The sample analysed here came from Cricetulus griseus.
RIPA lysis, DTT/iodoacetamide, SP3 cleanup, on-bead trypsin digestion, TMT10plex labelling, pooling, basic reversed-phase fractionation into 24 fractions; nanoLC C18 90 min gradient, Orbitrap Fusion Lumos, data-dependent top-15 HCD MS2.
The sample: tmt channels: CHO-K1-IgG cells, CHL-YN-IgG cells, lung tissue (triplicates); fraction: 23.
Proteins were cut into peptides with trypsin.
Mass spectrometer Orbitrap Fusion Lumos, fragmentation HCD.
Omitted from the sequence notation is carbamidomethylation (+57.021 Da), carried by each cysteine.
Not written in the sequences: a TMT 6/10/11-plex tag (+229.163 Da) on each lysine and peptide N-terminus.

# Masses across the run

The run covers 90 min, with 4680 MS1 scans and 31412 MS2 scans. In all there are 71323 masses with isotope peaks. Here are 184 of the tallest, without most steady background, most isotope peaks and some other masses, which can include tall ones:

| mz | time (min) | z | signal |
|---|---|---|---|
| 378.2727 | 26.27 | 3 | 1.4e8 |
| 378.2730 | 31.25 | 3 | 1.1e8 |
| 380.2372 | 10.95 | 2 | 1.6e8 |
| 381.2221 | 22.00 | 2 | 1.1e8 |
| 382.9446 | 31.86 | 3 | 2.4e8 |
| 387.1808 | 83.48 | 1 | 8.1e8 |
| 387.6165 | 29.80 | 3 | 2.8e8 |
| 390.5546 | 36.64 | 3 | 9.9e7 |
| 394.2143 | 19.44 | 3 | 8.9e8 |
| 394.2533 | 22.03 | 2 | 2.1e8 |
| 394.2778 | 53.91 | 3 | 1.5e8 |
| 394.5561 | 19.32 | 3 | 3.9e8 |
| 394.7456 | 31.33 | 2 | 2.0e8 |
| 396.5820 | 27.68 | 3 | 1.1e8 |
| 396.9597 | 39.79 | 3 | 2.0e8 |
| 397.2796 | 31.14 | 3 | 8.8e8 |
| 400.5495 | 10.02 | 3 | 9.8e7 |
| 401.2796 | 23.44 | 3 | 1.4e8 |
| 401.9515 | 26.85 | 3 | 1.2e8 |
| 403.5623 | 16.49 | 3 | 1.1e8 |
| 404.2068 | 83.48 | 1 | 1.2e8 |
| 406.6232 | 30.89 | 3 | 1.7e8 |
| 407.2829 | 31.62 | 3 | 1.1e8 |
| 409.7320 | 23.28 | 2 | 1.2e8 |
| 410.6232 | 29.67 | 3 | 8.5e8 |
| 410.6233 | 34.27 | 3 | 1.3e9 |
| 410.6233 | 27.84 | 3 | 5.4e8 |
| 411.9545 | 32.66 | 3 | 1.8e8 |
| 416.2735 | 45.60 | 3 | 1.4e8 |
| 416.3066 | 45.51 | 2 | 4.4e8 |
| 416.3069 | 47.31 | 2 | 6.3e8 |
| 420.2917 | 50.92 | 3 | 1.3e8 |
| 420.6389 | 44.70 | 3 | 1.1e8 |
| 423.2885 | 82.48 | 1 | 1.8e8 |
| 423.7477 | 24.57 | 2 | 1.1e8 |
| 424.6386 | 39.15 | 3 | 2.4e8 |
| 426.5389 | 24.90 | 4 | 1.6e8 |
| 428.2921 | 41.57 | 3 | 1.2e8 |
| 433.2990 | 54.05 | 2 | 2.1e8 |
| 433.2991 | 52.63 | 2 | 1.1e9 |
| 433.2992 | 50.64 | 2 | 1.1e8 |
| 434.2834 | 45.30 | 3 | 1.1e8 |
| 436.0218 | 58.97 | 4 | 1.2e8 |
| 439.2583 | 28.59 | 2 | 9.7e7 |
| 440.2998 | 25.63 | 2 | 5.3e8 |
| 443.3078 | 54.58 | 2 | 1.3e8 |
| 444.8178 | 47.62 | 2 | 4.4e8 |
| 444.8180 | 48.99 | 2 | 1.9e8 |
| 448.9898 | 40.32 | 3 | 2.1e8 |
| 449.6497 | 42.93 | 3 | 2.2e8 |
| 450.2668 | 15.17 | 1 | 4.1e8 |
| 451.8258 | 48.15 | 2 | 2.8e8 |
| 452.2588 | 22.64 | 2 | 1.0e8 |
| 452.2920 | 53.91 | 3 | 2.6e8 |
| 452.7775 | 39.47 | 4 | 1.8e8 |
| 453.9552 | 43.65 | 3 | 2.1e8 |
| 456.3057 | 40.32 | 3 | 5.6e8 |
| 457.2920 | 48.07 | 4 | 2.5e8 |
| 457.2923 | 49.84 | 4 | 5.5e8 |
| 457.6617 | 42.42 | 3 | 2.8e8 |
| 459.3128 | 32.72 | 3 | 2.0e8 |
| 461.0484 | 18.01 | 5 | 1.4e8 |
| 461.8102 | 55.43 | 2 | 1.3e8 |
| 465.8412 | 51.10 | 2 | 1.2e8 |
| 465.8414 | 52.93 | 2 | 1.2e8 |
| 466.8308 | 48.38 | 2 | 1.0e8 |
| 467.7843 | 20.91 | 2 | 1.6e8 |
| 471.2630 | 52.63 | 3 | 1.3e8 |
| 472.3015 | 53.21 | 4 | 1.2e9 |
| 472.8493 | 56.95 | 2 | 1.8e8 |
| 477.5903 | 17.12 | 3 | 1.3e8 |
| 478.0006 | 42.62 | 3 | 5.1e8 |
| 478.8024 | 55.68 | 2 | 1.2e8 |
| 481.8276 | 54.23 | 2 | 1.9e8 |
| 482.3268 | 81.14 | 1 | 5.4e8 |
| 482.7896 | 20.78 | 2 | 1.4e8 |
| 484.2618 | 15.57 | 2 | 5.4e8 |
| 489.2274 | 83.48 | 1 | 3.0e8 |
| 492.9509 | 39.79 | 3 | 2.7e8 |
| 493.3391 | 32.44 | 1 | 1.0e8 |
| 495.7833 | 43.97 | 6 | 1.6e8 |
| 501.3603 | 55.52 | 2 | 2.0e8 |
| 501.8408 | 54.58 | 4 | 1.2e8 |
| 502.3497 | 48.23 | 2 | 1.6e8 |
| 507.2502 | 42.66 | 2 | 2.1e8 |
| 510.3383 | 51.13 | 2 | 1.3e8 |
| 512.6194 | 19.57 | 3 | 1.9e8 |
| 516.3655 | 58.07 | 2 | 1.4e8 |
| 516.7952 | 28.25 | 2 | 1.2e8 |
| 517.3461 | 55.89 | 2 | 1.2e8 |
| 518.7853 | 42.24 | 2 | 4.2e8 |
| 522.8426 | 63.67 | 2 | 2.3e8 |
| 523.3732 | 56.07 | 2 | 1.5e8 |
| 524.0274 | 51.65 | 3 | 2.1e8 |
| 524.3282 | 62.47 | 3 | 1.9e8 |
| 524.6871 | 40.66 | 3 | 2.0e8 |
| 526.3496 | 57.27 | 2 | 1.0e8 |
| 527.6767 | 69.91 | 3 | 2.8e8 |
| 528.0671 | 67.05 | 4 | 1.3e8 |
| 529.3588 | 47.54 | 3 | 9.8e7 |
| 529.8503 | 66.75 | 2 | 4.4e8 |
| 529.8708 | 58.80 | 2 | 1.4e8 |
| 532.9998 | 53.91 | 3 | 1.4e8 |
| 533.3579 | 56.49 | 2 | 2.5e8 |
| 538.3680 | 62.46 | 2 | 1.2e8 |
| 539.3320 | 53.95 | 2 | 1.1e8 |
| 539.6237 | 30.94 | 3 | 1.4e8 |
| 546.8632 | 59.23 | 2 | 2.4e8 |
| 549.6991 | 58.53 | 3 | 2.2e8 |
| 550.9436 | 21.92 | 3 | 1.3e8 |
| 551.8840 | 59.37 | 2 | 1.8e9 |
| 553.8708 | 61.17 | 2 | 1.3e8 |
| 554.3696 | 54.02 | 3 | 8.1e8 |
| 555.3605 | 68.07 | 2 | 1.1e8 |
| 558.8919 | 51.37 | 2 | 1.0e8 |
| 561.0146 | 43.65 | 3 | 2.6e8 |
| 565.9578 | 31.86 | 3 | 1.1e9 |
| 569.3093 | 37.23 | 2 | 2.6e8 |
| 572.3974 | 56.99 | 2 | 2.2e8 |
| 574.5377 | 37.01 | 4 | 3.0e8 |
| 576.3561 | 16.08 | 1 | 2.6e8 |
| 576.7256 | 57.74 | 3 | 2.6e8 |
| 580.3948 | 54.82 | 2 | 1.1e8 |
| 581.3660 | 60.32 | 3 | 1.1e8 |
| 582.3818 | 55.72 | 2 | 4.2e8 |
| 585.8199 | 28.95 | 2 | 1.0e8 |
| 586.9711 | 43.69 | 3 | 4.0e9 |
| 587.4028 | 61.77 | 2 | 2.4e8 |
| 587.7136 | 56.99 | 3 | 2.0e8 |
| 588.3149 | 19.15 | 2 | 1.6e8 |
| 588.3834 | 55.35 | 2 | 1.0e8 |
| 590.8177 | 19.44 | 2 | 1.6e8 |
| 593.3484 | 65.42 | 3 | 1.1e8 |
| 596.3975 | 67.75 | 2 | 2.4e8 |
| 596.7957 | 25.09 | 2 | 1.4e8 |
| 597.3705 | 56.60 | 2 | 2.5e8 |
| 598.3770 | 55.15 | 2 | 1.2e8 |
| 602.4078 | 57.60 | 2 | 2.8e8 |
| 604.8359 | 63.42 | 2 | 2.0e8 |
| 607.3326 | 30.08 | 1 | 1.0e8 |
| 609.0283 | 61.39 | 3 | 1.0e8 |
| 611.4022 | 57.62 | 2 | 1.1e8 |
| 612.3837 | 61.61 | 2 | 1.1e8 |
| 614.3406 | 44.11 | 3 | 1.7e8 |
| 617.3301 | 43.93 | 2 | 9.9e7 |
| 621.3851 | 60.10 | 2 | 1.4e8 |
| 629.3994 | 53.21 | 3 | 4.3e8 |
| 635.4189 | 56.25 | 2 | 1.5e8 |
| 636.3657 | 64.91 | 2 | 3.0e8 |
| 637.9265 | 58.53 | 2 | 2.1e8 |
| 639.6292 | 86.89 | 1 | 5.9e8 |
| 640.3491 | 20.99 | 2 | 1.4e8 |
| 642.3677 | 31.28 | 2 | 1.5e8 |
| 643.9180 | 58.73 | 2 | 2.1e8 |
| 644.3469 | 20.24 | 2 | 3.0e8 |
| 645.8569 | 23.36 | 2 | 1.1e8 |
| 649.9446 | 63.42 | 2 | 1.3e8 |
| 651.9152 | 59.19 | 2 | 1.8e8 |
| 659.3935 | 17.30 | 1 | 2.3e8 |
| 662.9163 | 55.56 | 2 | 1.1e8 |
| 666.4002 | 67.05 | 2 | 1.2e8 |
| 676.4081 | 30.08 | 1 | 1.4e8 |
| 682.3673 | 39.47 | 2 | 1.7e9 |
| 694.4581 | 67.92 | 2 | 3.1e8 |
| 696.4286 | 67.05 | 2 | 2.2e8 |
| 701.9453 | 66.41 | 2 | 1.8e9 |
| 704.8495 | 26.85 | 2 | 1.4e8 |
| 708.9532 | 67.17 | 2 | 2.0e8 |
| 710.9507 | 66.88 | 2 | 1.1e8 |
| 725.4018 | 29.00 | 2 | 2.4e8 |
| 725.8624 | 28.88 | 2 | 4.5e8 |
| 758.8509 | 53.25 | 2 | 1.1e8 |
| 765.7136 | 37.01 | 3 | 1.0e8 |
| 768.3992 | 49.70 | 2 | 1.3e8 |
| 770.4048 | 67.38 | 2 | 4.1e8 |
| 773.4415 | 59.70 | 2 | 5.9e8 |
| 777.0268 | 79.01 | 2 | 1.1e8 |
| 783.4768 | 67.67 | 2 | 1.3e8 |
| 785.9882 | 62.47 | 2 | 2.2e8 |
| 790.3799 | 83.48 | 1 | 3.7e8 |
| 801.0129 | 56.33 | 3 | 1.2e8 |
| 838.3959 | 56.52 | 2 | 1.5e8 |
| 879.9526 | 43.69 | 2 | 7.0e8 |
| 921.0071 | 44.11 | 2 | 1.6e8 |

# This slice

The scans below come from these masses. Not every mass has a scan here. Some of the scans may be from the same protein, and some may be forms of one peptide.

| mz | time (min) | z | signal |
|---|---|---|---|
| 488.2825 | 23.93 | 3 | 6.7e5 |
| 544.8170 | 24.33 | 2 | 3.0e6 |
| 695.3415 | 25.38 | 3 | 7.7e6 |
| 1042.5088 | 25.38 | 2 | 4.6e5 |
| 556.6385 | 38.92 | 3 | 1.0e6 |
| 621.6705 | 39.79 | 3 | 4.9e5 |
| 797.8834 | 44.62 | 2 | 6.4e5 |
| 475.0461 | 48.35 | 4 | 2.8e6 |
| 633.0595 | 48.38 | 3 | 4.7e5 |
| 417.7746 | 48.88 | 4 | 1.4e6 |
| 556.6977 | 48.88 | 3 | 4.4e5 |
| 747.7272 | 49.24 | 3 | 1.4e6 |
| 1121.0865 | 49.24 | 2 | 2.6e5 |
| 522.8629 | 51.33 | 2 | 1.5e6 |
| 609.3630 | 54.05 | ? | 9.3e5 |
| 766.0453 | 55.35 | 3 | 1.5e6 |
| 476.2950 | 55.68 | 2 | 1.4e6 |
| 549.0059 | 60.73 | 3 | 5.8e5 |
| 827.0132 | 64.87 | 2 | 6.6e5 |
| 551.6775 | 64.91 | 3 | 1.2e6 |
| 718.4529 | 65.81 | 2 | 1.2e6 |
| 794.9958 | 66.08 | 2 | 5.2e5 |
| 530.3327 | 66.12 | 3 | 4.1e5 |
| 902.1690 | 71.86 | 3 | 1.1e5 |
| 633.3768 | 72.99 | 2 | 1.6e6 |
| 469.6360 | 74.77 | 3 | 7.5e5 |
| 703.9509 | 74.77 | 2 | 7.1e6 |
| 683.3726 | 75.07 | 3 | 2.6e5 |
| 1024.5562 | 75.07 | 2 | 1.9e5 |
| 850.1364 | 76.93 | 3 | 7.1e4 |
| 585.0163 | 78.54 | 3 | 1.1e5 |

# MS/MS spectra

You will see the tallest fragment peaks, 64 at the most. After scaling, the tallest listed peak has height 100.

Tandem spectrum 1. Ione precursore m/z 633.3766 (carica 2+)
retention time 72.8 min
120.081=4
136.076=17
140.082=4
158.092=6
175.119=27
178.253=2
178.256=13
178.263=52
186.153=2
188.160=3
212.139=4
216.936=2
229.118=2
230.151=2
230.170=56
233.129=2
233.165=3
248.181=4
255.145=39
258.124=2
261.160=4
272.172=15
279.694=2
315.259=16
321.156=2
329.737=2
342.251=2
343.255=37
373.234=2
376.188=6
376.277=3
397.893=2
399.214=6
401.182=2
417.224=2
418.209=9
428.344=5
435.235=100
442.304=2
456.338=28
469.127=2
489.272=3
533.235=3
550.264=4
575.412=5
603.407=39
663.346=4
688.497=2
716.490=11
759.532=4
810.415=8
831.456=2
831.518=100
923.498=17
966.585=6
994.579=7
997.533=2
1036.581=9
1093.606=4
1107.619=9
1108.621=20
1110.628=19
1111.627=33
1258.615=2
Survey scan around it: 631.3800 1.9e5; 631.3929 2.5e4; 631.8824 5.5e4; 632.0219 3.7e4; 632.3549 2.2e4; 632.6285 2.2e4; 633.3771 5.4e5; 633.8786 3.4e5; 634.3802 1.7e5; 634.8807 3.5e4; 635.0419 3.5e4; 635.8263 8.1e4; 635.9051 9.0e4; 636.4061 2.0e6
Ion assignments: imm(F) = 120.081, imm(Y) = 136.076, y1-17 = 158.092, y1 = 175.119, internal LD = 229.118, cleaved tag = 230.170, internal LF-28 = 233.165, y2-17 = 255.145, internal LF = 261.160, y2 = 272.172, a1 = 315.259, b1 = 343.255, internal FLD = 376.188, y3-18 = 417.224, y3-17 = 418.209, a2 = 428.344, y3 = 435.235, b2 = 456.338, internal LFLD = 489.272, y4-17 = 533.235, y4 = 550.264, a3 = 575.412, b3 = 603.407, y5 = 663.346, a4 = 688.497, b4 = 716.490, y6 = 810.415, b5 = 831.518, y7 = 923.498, a6 = 966.585, b6 = 994.579
Best hit: LLFLDYPR 99%

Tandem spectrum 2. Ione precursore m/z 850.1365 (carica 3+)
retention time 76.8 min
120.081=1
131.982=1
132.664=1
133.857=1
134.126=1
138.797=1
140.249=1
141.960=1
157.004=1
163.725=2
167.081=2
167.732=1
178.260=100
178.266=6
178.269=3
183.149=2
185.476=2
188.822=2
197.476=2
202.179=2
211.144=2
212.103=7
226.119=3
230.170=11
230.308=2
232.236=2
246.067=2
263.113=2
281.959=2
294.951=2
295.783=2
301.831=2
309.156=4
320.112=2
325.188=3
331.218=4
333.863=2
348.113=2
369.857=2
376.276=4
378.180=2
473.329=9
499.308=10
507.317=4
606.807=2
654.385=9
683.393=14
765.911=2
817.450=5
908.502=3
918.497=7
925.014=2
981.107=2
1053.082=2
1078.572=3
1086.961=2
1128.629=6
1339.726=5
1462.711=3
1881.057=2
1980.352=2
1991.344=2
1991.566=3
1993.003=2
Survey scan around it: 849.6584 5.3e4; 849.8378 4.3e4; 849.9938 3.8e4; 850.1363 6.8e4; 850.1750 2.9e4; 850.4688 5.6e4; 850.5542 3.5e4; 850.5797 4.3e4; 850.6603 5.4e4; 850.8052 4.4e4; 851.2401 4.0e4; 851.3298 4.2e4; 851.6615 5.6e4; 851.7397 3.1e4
Ion assignments: imm(F) = 120.081, cleaved tag = 230.170, internal PNP = 309.156, internal LPN = 325.188, b1 = 331.218, y1 = 376.276, b3 = 499.308, y2 = 507.317, y3 = 654.385, b5 = 683.393, y4 = 817.450, b7 = 908.502, y5 = 918.497, b9-18 = 1078.572, y7 = 1128.629, y9 = 1339.726
Best hit: TPAPSPQTSLPNPITYFMK 99%

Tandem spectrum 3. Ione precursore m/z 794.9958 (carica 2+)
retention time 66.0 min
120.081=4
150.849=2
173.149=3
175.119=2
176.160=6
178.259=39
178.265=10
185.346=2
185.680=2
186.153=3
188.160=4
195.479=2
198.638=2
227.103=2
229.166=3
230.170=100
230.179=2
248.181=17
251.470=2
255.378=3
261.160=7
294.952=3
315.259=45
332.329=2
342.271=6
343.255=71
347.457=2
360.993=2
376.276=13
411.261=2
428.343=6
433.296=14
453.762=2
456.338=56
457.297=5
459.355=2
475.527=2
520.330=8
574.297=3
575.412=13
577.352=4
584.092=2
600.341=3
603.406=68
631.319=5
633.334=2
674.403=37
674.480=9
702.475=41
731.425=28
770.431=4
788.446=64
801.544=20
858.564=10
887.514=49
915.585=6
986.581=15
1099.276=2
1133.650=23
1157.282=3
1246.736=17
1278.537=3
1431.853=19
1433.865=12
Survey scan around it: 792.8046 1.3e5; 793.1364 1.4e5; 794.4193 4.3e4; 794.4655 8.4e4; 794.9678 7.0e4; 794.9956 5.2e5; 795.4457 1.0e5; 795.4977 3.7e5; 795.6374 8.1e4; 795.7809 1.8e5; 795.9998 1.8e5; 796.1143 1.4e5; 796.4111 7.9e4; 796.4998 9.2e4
Ion assignments: imm(F) = 120.081, cleaved tag = 230.170, internal IF = 261.160, a1 = 315.259, b1 = 343.255, y1 = 376.276, a2 = 428.343, y2 = 433.296, b2 = 456.338, y3 = 520.330, a3 = 575.412, y4 = 577.352, b3 = 603.406, y5 = 674.403, a4 = 674.480, b4 = 702.475, y6 = 731.425, y7-18 = 770.431, y7 = 788.446, b5 = 801.544, b6 = 858.564, y8 = 887.514, b7 = 915.585, y9 = 986.581, y10 = 1133.650, y11 = 1246.736
Best hit: IIFVVGGPGSGK 99%

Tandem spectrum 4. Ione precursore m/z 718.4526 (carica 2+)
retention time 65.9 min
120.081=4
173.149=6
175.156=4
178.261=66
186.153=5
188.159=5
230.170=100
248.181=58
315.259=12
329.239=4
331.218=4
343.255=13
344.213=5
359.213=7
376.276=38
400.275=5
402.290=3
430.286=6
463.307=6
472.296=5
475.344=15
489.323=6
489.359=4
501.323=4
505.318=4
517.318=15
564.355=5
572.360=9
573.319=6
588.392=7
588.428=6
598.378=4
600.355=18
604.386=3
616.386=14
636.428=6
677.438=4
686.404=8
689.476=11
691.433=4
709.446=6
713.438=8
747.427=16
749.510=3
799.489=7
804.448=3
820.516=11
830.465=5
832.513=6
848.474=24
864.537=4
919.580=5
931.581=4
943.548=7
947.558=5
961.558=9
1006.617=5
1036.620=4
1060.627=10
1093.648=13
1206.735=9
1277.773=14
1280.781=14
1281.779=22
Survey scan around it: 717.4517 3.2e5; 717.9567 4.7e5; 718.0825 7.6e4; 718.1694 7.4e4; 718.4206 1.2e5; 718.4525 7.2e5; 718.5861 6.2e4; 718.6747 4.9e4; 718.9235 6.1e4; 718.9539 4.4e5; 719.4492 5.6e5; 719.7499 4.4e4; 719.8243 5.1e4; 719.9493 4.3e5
Ion assignments: cleaved tag = 230.170, a1 = 315.259, b1 = 343.255, y1 = 376.276, a2 = 402.290, b2 = 430.286, y2 = 475.344, a3 = 489.323, b3 = 517.318, a4 = 588.392, y3 = 588.428, b4-18 = 598.378, b4 = 616.386, y4 = 689.476, p-18^2+ = 709.446, b5 = 747.427, y5 = 820.516, b6-18 = 830.465, b6 = 848.474, y6 = 919.580, b7-18 = 943.548, b7 = 961.558, y7 = 1006.617, b8 = 1060.627, y8 = 1093.648
Best hit: LSSVMTIVK 99%

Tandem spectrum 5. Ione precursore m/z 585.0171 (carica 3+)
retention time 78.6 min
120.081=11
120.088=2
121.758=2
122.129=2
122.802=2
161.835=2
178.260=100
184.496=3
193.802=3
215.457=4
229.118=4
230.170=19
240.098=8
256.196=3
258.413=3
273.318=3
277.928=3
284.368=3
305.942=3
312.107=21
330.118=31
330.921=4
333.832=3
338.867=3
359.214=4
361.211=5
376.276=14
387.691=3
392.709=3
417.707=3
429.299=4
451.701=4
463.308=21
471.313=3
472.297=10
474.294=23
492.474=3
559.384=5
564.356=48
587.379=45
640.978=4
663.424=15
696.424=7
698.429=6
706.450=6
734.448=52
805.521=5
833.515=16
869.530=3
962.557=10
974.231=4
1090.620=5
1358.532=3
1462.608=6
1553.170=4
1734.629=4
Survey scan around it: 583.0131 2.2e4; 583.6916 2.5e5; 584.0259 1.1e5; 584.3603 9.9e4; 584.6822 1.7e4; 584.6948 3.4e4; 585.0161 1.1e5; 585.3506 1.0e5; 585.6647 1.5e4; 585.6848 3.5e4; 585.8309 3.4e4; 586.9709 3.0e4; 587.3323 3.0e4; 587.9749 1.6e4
Ion assignments: imm(F) = 120.081, internal VE = 229.118, cleaved tag = 230.170, b1 = 361.211, y1 = 376.276, y2 = 463.308, b2 = 474.294, a3 = 559.384, y3 = 564.356, b3 = 587.379, y4 = 663.424, a4 = 706.450, b4 = 734.448, a5 = 805.521, b5 = 833.515, b6 = 962.557, b7 = 1090.620
Best hit: MLLFVEQVTSK 99%

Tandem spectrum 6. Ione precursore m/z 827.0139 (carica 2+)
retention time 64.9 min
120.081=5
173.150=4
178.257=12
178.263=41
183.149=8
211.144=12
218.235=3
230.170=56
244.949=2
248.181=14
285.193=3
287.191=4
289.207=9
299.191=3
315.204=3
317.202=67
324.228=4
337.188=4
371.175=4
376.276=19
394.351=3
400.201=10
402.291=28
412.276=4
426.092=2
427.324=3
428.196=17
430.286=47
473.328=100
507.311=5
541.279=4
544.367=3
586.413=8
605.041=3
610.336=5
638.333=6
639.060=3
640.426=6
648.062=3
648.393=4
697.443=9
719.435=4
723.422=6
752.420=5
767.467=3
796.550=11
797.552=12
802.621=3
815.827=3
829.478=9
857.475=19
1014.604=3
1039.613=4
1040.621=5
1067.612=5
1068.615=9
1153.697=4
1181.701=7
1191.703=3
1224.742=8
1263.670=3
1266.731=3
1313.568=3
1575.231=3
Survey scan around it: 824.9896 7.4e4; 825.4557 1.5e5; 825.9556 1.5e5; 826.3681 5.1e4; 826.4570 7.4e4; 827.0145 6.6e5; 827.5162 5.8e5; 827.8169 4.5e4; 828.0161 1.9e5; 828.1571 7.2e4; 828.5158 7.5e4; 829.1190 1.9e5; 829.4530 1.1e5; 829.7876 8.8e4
Ion assignments: internal IP-28 = 183.149, internal IP = 211.144, cleaved tag = 230.170, a1 = 289.207, b1 = 317.202, internal IPL = 324.228, internal CPL = 371.175, y1 = 376.276, a2 = 402.291, b2-18 = 412.276, internal PLGC = 428.196, b2 = 430.286, y2 = 473.328, y3 = 586.413, internal PLGCPL = 638.333, b4 = 640.426, b5 = 697.443, y5 = 796.550, a6 = 829.478, b6 = 857.475, a8 = 1039.613, b8 = 1067.612
Best hit: SIPLGCPLLPK 99%

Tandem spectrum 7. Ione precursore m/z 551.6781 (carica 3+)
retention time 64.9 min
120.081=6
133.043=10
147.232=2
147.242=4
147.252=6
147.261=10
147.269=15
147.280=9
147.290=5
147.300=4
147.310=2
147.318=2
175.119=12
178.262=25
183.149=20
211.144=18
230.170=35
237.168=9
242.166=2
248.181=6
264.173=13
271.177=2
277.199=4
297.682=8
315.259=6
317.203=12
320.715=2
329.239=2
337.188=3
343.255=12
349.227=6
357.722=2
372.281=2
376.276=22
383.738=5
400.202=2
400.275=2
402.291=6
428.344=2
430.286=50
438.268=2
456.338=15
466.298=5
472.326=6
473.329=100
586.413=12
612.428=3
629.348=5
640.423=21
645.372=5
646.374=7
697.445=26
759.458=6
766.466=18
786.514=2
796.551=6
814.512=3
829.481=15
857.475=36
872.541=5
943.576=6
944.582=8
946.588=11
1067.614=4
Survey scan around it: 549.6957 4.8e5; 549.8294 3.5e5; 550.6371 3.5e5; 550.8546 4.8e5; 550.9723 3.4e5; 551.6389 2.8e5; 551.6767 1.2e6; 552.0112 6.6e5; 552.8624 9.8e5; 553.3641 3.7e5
The same neutral mass as scan 6, in a different charge state and at about the same time. Recurring here: that scan's b4, b5, b6, b8, y1, y2, y3 and y5.
Ion assignments: imm(C(cam)) = 133.043, internal IP-28 = 183.149, internal IP = 211.144, cleaved tag = 230.170, y2^2+ = 237.168, b1 = 317.203, y1 = 376.276, a2 = 402.291, b2 = 430.286, y2 = 473.329, y3 = 586.413, a4 = 612.428, b4 = 640.423, b5 = 697.445, y5 = 796.551, a6 = 829.481, b6 = 857.475, b8 = 1067.614
Best hit: SIPLGCPLLPK 99%

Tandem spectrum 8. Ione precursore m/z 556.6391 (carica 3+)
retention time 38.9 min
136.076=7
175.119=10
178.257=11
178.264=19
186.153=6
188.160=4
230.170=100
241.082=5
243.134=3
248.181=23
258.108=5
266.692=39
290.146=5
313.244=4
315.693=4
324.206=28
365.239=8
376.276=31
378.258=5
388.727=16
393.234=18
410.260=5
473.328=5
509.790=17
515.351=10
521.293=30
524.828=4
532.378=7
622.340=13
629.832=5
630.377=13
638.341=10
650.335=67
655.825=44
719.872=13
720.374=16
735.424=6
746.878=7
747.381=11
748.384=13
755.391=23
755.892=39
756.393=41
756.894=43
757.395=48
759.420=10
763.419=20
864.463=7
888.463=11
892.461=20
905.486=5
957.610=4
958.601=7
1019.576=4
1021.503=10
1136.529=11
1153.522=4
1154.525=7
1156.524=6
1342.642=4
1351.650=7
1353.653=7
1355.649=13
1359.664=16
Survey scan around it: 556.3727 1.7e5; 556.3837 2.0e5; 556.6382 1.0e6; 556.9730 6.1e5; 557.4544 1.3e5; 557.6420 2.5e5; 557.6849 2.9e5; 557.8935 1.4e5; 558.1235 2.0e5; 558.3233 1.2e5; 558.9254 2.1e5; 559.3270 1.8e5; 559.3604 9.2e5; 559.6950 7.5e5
Ion assignments: imm(Y) = 136.076, cleaved tag = 230.170, internal EI = 243.134, internal QE = 258.108, y2^2+ = 266.692, y3-17^2+ = 315.693, y3^2+ = 324.206, a1 = 365.239, y1 = 376.276, y4^2+ = 388.727, b1 = 393.234, y6^2+ = 509.790, y2-17 = 515.351, b2 = 521.293, y2 = 532.378, a3 = 622.340, y8-17^2+ = 629.832, y3-17 = 630.377, y8^2+ = 638.341, b3 = 650.335, a4 = 735.424, y4-17 = 759.420, b4 = 763.419, a5 = 864.463, y5-17 = 888.463, b5 = 892.461, y5 = 905.486, b6 = 1021.503, b7 = 1136.529
Best hit: YQEIEEDRK 99%

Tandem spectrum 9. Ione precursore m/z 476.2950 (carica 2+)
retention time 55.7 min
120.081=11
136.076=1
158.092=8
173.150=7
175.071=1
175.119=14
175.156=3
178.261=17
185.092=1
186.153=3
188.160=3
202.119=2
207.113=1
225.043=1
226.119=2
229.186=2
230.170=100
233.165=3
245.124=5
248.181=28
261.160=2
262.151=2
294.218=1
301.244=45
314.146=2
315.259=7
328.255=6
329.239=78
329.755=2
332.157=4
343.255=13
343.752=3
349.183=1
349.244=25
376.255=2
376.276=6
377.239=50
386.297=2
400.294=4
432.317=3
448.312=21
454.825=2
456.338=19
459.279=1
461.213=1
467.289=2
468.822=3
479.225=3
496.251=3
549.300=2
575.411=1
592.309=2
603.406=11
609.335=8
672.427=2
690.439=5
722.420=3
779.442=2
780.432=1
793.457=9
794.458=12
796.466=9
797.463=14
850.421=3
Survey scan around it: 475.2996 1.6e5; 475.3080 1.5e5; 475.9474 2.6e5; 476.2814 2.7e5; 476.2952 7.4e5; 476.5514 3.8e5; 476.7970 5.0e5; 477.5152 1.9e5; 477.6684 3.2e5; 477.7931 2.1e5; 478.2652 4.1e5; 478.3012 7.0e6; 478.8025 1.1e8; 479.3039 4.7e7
Ion assignments: none
Best hit: no confident match

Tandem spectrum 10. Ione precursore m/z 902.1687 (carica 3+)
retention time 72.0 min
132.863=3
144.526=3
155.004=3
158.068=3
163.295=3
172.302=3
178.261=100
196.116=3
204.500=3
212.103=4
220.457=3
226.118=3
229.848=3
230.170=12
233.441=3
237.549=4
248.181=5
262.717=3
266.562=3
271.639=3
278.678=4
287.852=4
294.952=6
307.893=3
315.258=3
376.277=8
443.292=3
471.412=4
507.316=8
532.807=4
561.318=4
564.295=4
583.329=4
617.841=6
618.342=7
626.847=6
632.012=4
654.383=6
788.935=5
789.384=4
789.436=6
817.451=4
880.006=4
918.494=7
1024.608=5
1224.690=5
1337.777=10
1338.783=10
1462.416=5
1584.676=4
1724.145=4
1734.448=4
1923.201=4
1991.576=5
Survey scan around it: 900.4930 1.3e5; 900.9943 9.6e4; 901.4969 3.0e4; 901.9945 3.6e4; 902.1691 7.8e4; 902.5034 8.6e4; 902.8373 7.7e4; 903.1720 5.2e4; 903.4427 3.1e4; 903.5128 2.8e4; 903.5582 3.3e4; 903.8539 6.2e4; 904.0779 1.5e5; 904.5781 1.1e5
Relative to scan 2, this peptide measures about 156.10 Da heavier. The peaks in common include scan 2's y1, y2, y3, y4 and y5.
Ion assignments: cleaved tag = 230.170, y1 = 376.277, y2 = 507.316, b8^2+ = 532.807, b9^2+ = 583.329, b10-18^2+ = 617.841, b10-18^2+ isotope = 618.342, b10^2+ = 626.847, y3 = 654.383, b13^2+ = 788.935, b13^2+ isotope = 789.436, y4 = 817.451, y5 = 918.494
Best hit: RTPAPSPQTSLPNPITYFMK 90%

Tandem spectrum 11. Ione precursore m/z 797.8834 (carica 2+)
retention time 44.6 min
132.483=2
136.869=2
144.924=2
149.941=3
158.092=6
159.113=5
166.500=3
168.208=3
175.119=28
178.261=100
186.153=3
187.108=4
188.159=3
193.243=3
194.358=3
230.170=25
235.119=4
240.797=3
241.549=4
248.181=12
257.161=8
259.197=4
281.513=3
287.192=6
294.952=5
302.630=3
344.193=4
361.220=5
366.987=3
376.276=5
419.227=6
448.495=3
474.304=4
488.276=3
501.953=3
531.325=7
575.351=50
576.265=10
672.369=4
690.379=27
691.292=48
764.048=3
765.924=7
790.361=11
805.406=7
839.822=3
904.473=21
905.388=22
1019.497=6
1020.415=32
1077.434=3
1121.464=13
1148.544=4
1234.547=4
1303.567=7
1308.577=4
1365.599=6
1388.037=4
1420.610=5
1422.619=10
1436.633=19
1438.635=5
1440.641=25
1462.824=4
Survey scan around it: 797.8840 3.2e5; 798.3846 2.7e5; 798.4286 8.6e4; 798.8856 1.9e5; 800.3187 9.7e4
Ion assignments: y1-17 = 158.092, internal SV-28 = 159.113, y1 = 175.119, internal SV = 187.108, cleaved tag = 230.170, y2-17 = 257.161, a1 = 259.197, b1 = 287.192, y3-17 = 344.193, y3 = 361.220, a2 = 419.227, y4 = 474.304, y5 = 575.351, b3 = 576.265, y6-18 = 672.369, y6 = 690.379, b4 = 691.292, b5 = 790.361, y7 = 805.406, y8 = 904.473, b6 = 905.388, y9 = 1019.497, b7 = 1020.415, b8 = 1121.464, y10 = 1148.544, b9 = 1234.547, b10-18 = 1303.567, y11 = 1308.577
Best hit: GCEDVDDTLSVR 99%

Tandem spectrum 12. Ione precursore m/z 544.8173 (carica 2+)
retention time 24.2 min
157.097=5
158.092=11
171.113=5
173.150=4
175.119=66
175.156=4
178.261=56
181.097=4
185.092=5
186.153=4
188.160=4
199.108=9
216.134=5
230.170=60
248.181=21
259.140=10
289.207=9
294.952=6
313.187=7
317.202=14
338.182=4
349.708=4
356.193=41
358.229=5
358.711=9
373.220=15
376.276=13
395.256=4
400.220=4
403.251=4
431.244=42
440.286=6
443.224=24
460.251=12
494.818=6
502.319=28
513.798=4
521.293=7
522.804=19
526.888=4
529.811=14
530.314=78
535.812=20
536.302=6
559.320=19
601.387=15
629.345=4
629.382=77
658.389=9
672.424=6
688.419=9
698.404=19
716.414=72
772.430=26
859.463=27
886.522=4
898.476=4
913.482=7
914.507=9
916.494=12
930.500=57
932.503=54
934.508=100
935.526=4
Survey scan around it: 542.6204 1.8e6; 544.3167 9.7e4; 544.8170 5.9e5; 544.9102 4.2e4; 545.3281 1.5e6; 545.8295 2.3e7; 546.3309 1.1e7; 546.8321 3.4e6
Ion assignments: internal SP-28 = 157.097, y1-17 = 158.092, internal PT-28 = 171.113, y1 = 175.119, internal PT-18 = 181.097, internal SP = 185.092, internal PT = 199.108, cleaved tag = 230.170, y2-17 = 259.140, a1 = 289.207, internal NVV = 313.187, b1 = 317.202, y3-17 = 356.193, y3 = 373.220, internal NVVS = 400.220, a2 = 403.251, b2 = 431.244, y4-17 = 443.224, y4 = 460.251, a3 = 502.319, b3 = 530.314, p-18^2+ = 535.812, p-17^2+ = 536.302, y5 = 559.320, a4 = 601.387, b4 = 629.382, y6 = 658.389, a5 = 688.419, b5-18 = 698.404, b5 = 716.414, y7 = 772.430, a7 = 886.522, b7 = 914.507
Best hit: SNVVSPTR 99%

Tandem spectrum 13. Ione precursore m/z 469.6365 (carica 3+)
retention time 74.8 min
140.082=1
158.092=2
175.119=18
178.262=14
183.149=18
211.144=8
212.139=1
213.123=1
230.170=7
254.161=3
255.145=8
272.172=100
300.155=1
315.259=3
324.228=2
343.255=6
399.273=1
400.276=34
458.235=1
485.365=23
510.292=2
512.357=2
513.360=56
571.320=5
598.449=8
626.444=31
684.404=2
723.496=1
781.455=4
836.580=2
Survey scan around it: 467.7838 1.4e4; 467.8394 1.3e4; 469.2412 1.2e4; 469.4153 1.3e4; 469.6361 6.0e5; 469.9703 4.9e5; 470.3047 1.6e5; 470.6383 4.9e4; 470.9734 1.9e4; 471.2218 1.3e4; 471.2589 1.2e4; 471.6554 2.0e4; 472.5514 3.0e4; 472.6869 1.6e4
Ion assignments: y1-17 = 158.092, y1 = 175.119, internal IP-28 = 183.149, internal IP = 211.144, cleaved tag = 230.170, y2-18 = 254.161, y2-17 = 255.145, y2 = 272.172, internal LAD = 300.155, a1 = 315.259, internal LIP = 324.228, b1 = 343.255, b2 = 400.276, y4 = 458.235, a3 = 485.365, internal PILAD = 510.292, b3 = 513.360, y5 = 571.320, a4 = 598.449, b4 = 626.444, y6 = 684.404, b5 = 723.496, y7 = 781.455, b6 = 836.580
Best hit: LGLIPILADPR 99%

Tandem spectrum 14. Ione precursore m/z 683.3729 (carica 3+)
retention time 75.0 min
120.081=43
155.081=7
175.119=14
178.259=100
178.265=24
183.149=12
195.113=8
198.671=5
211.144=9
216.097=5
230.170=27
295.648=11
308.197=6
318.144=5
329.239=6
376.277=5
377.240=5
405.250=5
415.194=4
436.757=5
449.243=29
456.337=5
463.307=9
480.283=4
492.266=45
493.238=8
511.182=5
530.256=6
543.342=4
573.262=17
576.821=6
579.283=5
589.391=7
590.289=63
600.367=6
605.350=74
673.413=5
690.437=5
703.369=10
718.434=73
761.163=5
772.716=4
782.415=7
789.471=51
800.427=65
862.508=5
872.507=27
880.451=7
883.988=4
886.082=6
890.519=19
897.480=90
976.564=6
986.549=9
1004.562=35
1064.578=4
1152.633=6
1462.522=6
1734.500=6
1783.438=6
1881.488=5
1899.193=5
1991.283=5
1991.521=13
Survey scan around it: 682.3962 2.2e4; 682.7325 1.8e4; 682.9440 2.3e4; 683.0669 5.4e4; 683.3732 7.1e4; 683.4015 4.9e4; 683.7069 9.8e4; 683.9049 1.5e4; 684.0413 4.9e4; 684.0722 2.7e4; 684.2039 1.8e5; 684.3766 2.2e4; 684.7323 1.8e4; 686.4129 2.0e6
Ion assignments: imm(F) = 120.081, internal PG = 155.081, y1 = 175.119, internal PL-28 = 183.149, internal PP = 195.113, internal PL = 211.144, internal TN = 216.097, cleaved tag = 230.170, y6^2+ = 295.648, internal PPL = 308.197, b1 = 377.240, internal PPLP = 405.250, y9^2+ = 449.243, b2 = 492.266, y5 = 493.238, y6-17 = 573.262, y6 = 590.289, b3 = 605.350, a4 = 690.437, y7 = 703.369, b4 = 718.434, y8-18 = 782.415, b5 = 789.471, y8 = 800.427, b6-18 = 872.507, y9-17 = 880.451, b6 = 890.519, y9 = 897.480, a7 = 976.564, b7-18 = 986.549, b7 = 1004.562
Best hit: FDLLATNFPPLPGSSSR 99%

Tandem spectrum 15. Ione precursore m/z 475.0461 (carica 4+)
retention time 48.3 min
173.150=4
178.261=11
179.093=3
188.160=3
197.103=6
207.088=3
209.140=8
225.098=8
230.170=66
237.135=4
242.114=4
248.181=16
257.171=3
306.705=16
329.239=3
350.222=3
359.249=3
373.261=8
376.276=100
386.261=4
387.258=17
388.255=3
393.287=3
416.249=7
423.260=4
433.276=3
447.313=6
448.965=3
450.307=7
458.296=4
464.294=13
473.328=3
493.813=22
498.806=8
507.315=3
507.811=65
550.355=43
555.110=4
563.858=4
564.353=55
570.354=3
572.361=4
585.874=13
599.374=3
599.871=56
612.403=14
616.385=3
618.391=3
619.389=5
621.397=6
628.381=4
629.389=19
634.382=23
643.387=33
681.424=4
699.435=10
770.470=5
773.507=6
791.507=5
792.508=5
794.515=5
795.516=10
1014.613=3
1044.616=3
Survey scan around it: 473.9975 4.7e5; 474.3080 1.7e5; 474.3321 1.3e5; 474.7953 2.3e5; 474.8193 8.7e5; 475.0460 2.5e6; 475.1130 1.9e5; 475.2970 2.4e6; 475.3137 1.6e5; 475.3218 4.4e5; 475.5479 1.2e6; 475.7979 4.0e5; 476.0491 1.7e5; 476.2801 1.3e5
Ion assignments: internal SH-28 = 197.103, internal SH-18 = 207.088, internal HV-28 = 209.140, internal SH = 225.098, cleaved tag = 230.170, internal HV = 237.135, internal PGS = 242.114, y3^2+ = 306.705, y4^2+ = 350.222, y1-17 = 359.249, y1 = 376.276, b2^2+ = 387.258, a1 = 388.255, b1 = 416.249, y6-18^2+ = 433.276, b4^2+ = 464.294, b5-18^2+ = 498.806, b5^2+ = 507.811, b6^2+ = 564.353, internal KPGS = 599.374, b7^2+ = 599.871, y3 = 612.403, b8-18^2+ = 634.382, b8^2+ = 643.387, y4-18 = 681.424, y4 = 699.435, y5 = 770.470, b2 = 773.507, b5 = 1014.613
Best hit: WKPGSLASHVK 99%

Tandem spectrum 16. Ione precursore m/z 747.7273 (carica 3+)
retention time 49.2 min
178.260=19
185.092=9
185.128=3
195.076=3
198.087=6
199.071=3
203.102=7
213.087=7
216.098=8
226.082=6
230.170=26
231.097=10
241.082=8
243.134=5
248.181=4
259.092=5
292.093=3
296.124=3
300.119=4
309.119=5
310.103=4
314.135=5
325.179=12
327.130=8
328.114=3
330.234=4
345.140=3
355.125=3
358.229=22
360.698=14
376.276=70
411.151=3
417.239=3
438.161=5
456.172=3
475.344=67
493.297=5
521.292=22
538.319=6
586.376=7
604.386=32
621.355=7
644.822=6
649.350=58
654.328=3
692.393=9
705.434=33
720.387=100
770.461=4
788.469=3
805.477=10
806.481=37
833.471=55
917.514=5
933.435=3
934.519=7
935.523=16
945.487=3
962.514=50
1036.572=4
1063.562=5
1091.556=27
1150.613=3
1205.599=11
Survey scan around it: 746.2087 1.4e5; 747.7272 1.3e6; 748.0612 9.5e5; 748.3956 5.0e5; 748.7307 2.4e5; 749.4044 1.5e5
Ion assignments: internal TT-18 = 185.092, internal AL = 185.128, internal NT-18 = 198.087, internal TT = 203.102, internal TE-18 = 213.087, internal NT = 216.098, cleaved tag = 230.170, internal TE = 231.097, internal EE-18 = 241.082, internal LE = 243.134, internal EE = 259.092, internal ENT-18 = 327.130, a1 = 330.234, internal ENT = 345.140, b1 = 358.229, y1 = 376.276, y2 = 475.344, a2 = 493.297, b2 = 521.292, y3-18 = 586.376, y3 = 604.386, a3 = 621.355, b3 = 649.350, a4 = 692.393, y4 = 705.434, b4 = 720.387, y5-18 = 788.469, a5 = 805.477, y5 = 806.481, b5 = 833.471, y6-18 = 917.514, a6 = 934.519, y6 = 935.523, b6-17 = 945.487, b6 = 962.514, y7 = 1036.572, a7 = 1063.562, b7 = 1091.556, y8 = 1150.613, b8 = 1205.599
Best hit: QYQALEENTETTEVK 99%

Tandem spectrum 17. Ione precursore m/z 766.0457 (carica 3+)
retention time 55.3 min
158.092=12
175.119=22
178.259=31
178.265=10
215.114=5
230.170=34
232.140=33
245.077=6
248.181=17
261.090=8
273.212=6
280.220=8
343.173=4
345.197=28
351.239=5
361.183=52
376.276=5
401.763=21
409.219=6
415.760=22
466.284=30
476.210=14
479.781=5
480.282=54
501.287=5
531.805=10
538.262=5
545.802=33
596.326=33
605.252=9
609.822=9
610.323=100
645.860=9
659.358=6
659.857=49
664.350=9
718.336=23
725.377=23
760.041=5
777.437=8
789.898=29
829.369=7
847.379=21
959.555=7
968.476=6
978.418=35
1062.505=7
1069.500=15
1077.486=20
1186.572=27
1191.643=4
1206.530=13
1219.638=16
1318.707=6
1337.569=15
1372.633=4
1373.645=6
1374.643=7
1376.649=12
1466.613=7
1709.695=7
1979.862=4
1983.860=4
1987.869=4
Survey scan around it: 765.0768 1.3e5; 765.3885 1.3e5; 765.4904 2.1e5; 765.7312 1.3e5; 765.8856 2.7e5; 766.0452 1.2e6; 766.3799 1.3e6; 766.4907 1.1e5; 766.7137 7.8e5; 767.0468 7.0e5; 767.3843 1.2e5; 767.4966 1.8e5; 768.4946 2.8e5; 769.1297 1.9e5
Ion assignments: y1-17 = 158.092, y1 = 175.119, y2-17 = 215.114, cleaved tag = 230.170, y2 = 232.140, internal ED = 245.077, internal EM = 261.090, y3-18 = 343.173, b2^2+ = 351.239, y3 = 361.183, b3^2+ = 415.760, y4 = 476.210, b4^2+ = 480.282, b5^2+ = 545.802, y5 = 605.252, b6^2+ = 610.323, b7^2+ = 659.857, y6 = 718.336, b8^2+ = 725.377, p-18^3+ = 760.041, b9^2+ = 789.898, y7-18 = 829.369, y7 = 847.379, b4 = 959.555, b12^2+ = 968.476, y8 = 978.418, y9 = 1077.486, a6 = 1191.643, y10 = 1206.530, b6 = 1219.638, b7 = 1318.707, y11 = 1337.569, y12 = 1466.613, y14 = 1709.695
Best hit: KNEEMEVMELEDEGR 99%

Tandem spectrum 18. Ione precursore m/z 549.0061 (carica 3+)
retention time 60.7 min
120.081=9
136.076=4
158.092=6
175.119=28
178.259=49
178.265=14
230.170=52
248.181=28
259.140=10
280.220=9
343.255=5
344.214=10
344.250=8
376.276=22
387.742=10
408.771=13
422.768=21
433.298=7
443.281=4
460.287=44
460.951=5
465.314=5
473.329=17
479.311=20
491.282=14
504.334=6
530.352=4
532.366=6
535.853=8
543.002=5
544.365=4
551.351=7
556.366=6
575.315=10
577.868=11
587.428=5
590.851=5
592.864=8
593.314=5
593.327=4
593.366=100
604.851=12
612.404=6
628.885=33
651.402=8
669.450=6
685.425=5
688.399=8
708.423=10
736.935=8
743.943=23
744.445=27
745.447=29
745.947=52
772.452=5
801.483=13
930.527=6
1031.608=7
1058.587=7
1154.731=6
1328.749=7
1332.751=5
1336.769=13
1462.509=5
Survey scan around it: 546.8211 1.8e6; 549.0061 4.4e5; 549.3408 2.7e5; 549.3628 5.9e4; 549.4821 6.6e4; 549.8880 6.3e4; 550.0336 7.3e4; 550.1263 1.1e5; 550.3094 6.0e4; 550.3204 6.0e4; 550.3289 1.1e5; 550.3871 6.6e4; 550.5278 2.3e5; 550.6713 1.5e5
Ion assignments: y1-17 = 158.092, y1 = 175.119, cleaved tag = 230.170, y2-17 = 259.140, b3^2+ = 422.768, y4 = 460.287, b4^2+ = 479.311, b5^2+ = 535.853, p-18^3+ = 543.002, y5 = 575.315, b1 = 587.428, b6^2+ = 593.366, b7^2+ = 628.885, b8^2+ = 685.425, y6 = 688.399, y7 = 801.483, y8 = 930.527, y9 = 1058.587
Best hit: KQELLDALTR 99%

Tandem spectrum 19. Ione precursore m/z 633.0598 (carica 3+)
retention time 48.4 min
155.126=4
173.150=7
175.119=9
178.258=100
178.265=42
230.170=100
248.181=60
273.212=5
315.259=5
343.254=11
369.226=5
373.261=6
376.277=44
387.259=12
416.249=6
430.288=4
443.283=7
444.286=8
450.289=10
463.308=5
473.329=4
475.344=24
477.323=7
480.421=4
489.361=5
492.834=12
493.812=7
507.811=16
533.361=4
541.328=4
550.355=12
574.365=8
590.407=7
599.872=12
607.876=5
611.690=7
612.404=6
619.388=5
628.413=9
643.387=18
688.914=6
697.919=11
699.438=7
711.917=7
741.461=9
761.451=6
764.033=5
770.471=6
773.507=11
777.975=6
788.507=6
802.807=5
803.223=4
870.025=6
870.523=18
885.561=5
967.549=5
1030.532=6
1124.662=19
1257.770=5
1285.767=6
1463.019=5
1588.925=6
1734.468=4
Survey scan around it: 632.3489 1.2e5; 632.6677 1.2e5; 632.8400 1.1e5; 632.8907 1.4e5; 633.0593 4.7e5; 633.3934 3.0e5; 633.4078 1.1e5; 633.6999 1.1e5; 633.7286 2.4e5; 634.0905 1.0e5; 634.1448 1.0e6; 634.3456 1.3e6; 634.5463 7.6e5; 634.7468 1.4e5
Same neutral mass as scan 15, in a different charge state and at about the same time. The peaks in common include that scan's b2^2+, b5^2+, b7^2+, b8^2+, y1, y3, y4 and y5.
Ion assignments: cleaved tag = 230.170, y1 = 376.277, b2^2+ = 387.259, b1 = 416.249, y2 = 475.344, b5^2+ = 507.811, b7^2+ = 599.872, y3 = 612.404, b8^2+ = 643.387, y4 = 699.438, b9^2+ = 711.917, y10^2+ = 741.461, b10^2+ = 761.451, y5 = 770.471, b2 = 773.507, y9 = 1124.662, a8 = 1257.770, b8 = 1285.767
Best hit: WKPGSLASHVK 99%

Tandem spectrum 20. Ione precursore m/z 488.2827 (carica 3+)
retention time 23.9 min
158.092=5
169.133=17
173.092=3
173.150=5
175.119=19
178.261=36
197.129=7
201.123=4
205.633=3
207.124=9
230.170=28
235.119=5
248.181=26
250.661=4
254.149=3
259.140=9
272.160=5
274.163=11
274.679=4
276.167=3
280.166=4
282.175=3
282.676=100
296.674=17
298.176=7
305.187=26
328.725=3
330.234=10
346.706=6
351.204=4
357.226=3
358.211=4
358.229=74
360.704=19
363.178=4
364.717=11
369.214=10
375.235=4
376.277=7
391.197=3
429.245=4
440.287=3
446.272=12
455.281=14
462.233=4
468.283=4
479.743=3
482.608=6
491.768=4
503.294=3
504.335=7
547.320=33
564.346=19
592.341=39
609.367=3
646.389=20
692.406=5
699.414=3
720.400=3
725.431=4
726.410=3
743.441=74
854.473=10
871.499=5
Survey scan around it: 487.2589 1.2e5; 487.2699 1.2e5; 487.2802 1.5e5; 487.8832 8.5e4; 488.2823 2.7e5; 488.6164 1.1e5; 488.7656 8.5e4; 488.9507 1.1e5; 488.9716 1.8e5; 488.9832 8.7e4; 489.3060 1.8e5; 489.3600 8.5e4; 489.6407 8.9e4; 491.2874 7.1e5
Ion assignments: y1-17 = 158.092, internal PV-28 = 169.133, internal TA = 173.092, y1 = 175.119, internal PV = 197.129, internal VT = 201.123, internal PH-28 = 207.124, cleaved tag = 230.170, internal PH = 235.119, internal VTA-18 = 254.149, y2-17 = 259.140, internal VTA = 272.160, y5^2+ = 274.163, y2 = 276.167, internal PVT-18 = 280.166, b3^2+ = 296.674, internal PVT = 298.176, a1 = 330.234, y3-18 = 357.226, y3-17 = 358.211, b1 = 358.229, b4^2+ = 360.704, internal PHQ = 363.178, internal PVTA = 369.214, y3 = 375.235, y4-17 = 429.245, y4 = 446.272, b2 = 455.281, internal PVTAV = 468.283, p-17^3+ = 482.608, y5 = 547.320, a3 = 564.346, b3 = 592.341, y6 = 646.389, a4 = 692.406, b4 = 720.400, y7-18 = 725.431, y7-17 = 726.410, y7 = 743.441, y8-17 = 854.473, y8 = 871.499
Best hit: QPHQPVTAVTR 99%

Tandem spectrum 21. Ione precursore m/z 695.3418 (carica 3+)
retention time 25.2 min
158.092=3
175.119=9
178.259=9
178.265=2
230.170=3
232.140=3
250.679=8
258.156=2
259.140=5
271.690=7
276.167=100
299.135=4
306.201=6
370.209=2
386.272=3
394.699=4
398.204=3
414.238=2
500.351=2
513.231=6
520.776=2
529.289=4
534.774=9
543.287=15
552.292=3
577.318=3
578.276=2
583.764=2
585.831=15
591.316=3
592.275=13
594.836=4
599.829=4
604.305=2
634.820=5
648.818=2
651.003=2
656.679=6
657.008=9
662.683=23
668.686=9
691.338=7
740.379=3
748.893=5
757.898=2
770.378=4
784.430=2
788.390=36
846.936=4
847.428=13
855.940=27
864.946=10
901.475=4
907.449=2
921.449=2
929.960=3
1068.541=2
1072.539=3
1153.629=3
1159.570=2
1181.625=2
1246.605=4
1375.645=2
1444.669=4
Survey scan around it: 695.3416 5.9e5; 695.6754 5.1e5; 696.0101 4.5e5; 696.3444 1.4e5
Ion assignments: y1-17 = 158.092, y1 = 175.119, cleaved tag = 230.170, y2-18 = 258.156, y2-17 = 259.140, b2^2+ = 271.690, y2 = 276.167, internal PSN = 299.135, b3-98^2+ = 306.201, b1 = 386.272, y7^2+ = 394.699, internal PSNV = 398.204, b5-98^2+ = 414.238, internal PSNVD = 513.231, b8-98^2+ = 543.287, b8-17^2+ = 583.764, b8^2+ = 592.275, b9-98^2+ = 599.829, y5 = 604.305, b9^2+ = 648.818, p-98^3+ = 662.683, y6 = 691.338, b12-98^2+ = 748.893, y7-18 = 770.378, y7 = 788.390, b14-98^2+ = 855.940, y8 = 901.475, y10 = 1072.539, y11 = 1159.570, y12 = 1246.605, y13 = 1375.645, y14-98 = 1444.669
Best hit: RRS(ph)ESSGNLPSNVDTR 99%

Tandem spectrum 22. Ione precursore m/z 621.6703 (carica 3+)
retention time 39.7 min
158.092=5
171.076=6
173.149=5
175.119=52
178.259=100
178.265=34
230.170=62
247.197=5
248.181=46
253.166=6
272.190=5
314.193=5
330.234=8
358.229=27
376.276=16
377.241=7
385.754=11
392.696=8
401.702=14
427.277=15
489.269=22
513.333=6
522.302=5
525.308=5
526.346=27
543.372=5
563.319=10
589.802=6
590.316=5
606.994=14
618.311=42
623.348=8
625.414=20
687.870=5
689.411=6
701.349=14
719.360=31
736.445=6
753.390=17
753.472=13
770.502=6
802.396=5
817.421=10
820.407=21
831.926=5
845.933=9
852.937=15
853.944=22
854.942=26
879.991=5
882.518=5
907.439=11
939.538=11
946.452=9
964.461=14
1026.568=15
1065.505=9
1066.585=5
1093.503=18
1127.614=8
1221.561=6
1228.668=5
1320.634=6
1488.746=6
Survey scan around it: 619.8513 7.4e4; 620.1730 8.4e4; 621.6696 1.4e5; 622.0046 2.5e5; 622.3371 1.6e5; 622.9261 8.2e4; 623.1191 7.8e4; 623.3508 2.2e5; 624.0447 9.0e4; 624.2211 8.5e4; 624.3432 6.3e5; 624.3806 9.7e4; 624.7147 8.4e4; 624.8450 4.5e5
Ion assignments: y1-17 = 158.092, y1 = 175.119, cleaved tag = 230.170, y4^2+ = 272.190, y2-17 = 314.193, a1 = 330.234, b1 = 358.229, y6-17^2+ = 377.241, y6^2+ = 385.754, y3-17 = 427.277, b2 = 489.269, y9^2+ = 522.302, y4-17 = 526.346, y4 = 543.372, a3 = 590.316, b3 = 618.311, y11^2+ = 623.348, y5-17 = 625.414, y12^2+ = 687.870, b4-18 = 701.349, b4 = 719.360, y13^2+ = 753.390, y6-17 = 753.472, y6 = 770.502, b5-18 = 802.396, b5 = 820.407, y7-17 = 882.518, b6 = 907.439, y8-17 = 939.538, b7-18 = 946.452, b7 = 964.461, y9-17 = 1026.568, a8 = 1065.505, b8 = 1093.503, y10-17 = 1127.614, b9 = 1221.561, y11-17 = 1228.668, b10 = 1320.634, y13-17 = 1488.746
Best hit: QMETTSGEQVVLRR 99%

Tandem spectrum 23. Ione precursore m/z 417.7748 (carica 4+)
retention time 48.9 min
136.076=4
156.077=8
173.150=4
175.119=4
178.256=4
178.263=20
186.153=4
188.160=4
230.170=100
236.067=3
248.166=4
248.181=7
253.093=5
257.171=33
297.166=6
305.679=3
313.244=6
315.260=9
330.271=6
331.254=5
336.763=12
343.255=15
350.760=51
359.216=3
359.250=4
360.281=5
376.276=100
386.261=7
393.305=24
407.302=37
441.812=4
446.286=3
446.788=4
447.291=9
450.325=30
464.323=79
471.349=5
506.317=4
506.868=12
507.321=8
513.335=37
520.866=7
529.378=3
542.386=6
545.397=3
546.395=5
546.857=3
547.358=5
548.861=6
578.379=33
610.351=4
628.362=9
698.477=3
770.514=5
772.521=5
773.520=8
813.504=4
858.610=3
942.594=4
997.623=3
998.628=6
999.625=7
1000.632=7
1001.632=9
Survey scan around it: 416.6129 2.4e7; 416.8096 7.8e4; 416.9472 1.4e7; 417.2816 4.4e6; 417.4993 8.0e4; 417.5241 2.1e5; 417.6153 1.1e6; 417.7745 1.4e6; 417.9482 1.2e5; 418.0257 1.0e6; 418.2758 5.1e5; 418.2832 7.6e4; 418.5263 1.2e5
Ion assignments: cleaved tag = 230.170, internal DH = 253.093, y2^2+ = 257.171, y3-18^2+ = 305.679, a1 = 315.260, b1 = 343.255, b2^2+ = 350.760, y1-17 = 359.250, y1 = 376.276, b3^2+ = 407.302, b4^2+ = 464.323, internal KL = 471.349, y2 = 513.335, b5^2+ = 520.866, b6^2+ = 578.379, y3-18 = 610.351, y3 = 628.362, internal KLNL = 698.477
Best hit: LKLNLDHK 99%

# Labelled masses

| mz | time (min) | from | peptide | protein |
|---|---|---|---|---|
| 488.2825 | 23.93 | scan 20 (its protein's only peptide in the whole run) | QPHQPVTAVTR | Smtnl2 (rests on one peptide) |
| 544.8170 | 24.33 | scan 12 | SNVVSPTR | Larp4 |
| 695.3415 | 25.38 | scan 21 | RRS(ph)ESSGNLPSNVDTR | Akap1 |
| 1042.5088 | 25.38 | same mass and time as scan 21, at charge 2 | RRS(ph)ESSGNLPSNVDTR | Akap1 |
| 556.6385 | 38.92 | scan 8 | YQEIEEDRK | Ccdc9 |
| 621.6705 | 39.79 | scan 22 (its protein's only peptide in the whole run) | QMETTSGEQVVLRR | Foxred1 (rests on one peptide) |
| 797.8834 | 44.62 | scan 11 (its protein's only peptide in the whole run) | GCEDVDDTLSVR | Dis3l (rests on one peptide) |
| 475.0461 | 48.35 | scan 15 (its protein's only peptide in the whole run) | WKPGSLASHVK | Cdk1 (rests on one peptide) |
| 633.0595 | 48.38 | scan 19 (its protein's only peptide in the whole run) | WKPGSLASHVK | Cdk1 (rests on one peptide) |
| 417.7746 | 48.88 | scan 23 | LKLNLDHK | procollagen-lysine 5-dioxygenase (A0A8C2MCH2) |
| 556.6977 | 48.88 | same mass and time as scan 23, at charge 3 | LKLNLDHK | procollagen-lysine 5-dioxygenase (A0A8C2MCH2) |
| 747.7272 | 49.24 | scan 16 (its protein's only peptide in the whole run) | QYQALEENTETTEVK | Asdurf (rests on one peptide) |
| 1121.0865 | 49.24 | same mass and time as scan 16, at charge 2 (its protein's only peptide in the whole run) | QYQALEENTETTEVK | Asdurf (rests on one peptide) |
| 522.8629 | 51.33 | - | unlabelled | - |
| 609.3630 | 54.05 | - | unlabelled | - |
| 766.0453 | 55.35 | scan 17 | KNEEMEVMELEDEGR | Mfap1 |
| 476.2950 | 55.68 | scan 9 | unlabelled | - |
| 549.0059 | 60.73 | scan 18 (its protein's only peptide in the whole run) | KQELLDALTR | Xrcc6 (rests on one peptide) |
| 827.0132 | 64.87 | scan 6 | SIPLGCPLLPK | Akap1 |
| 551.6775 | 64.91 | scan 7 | SIPLGCPLLPK | Akap1 |
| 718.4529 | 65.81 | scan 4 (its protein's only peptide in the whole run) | LSSVMTIVK | Mrm3 (rests on one peptide) |
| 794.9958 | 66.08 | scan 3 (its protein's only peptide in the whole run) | IIFVVGGPGSGK | Ak1 (rests on one peptide) |
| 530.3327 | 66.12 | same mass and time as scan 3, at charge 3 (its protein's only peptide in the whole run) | IIFVVGGPGSGK | Ak1 (rests on one peptide) |
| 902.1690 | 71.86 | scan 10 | RTPAPSPQTSLPNPITYFMK | Ndufb10 |
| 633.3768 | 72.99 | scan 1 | LLFLDYPR | procollagen-lysine 5-dioxygenase (A0A8C2MCH2) |
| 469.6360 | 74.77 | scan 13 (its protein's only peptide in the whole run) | LGLIPILADPR | Polr1c (rests on one peptide) |
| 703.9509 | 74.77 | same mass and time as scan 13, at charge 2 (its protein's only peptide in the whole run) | LGLIPILADPR | Polr1c (rests on one peptide) |
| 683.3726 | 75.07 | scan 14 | FDLLATNFPPLPGSSSR | Larp4 |
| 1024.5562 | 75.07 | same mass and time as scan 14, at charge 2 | FDLLATNFPPLPGSSSR | Larp4 |
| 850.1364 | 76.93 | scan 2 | TPAPSPQTSLPNPITYFMK | Ndufb10 |
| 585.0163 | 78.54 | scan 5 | MLLFVEQVTSK | Larp4 |

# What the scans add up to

- Scans 1 and 23: 2 peptides of procollagen-lysine 5-dioxygenase (A0A8C2MCH2). These scans cover residues 212-219 and 322-329 of its 713 residues.
- Scans 2 and 10: 2 peptides of NADH dehydrogenase [ubiquinone] 1 beta subcomplex subunit 10 (Ndufb10, G3HBP7). These scans cover residues 16-35 of its 176 residues.
- Scans 5, 12 and 14: 3 peptides of La-related protein 4 isoform X2 (Larp4, A0A9J7JC52). These scans cover residues 1-11, 474-490 and 641-648 of its 722 residues.
- Scans 6, 7 and 21: 2 peptides of A-kinase anchor protein 1, mitochondrial (Akap1, A0A8C2LIQ2). These scans cover residues 126-141 and 163-173 of its 878 residues.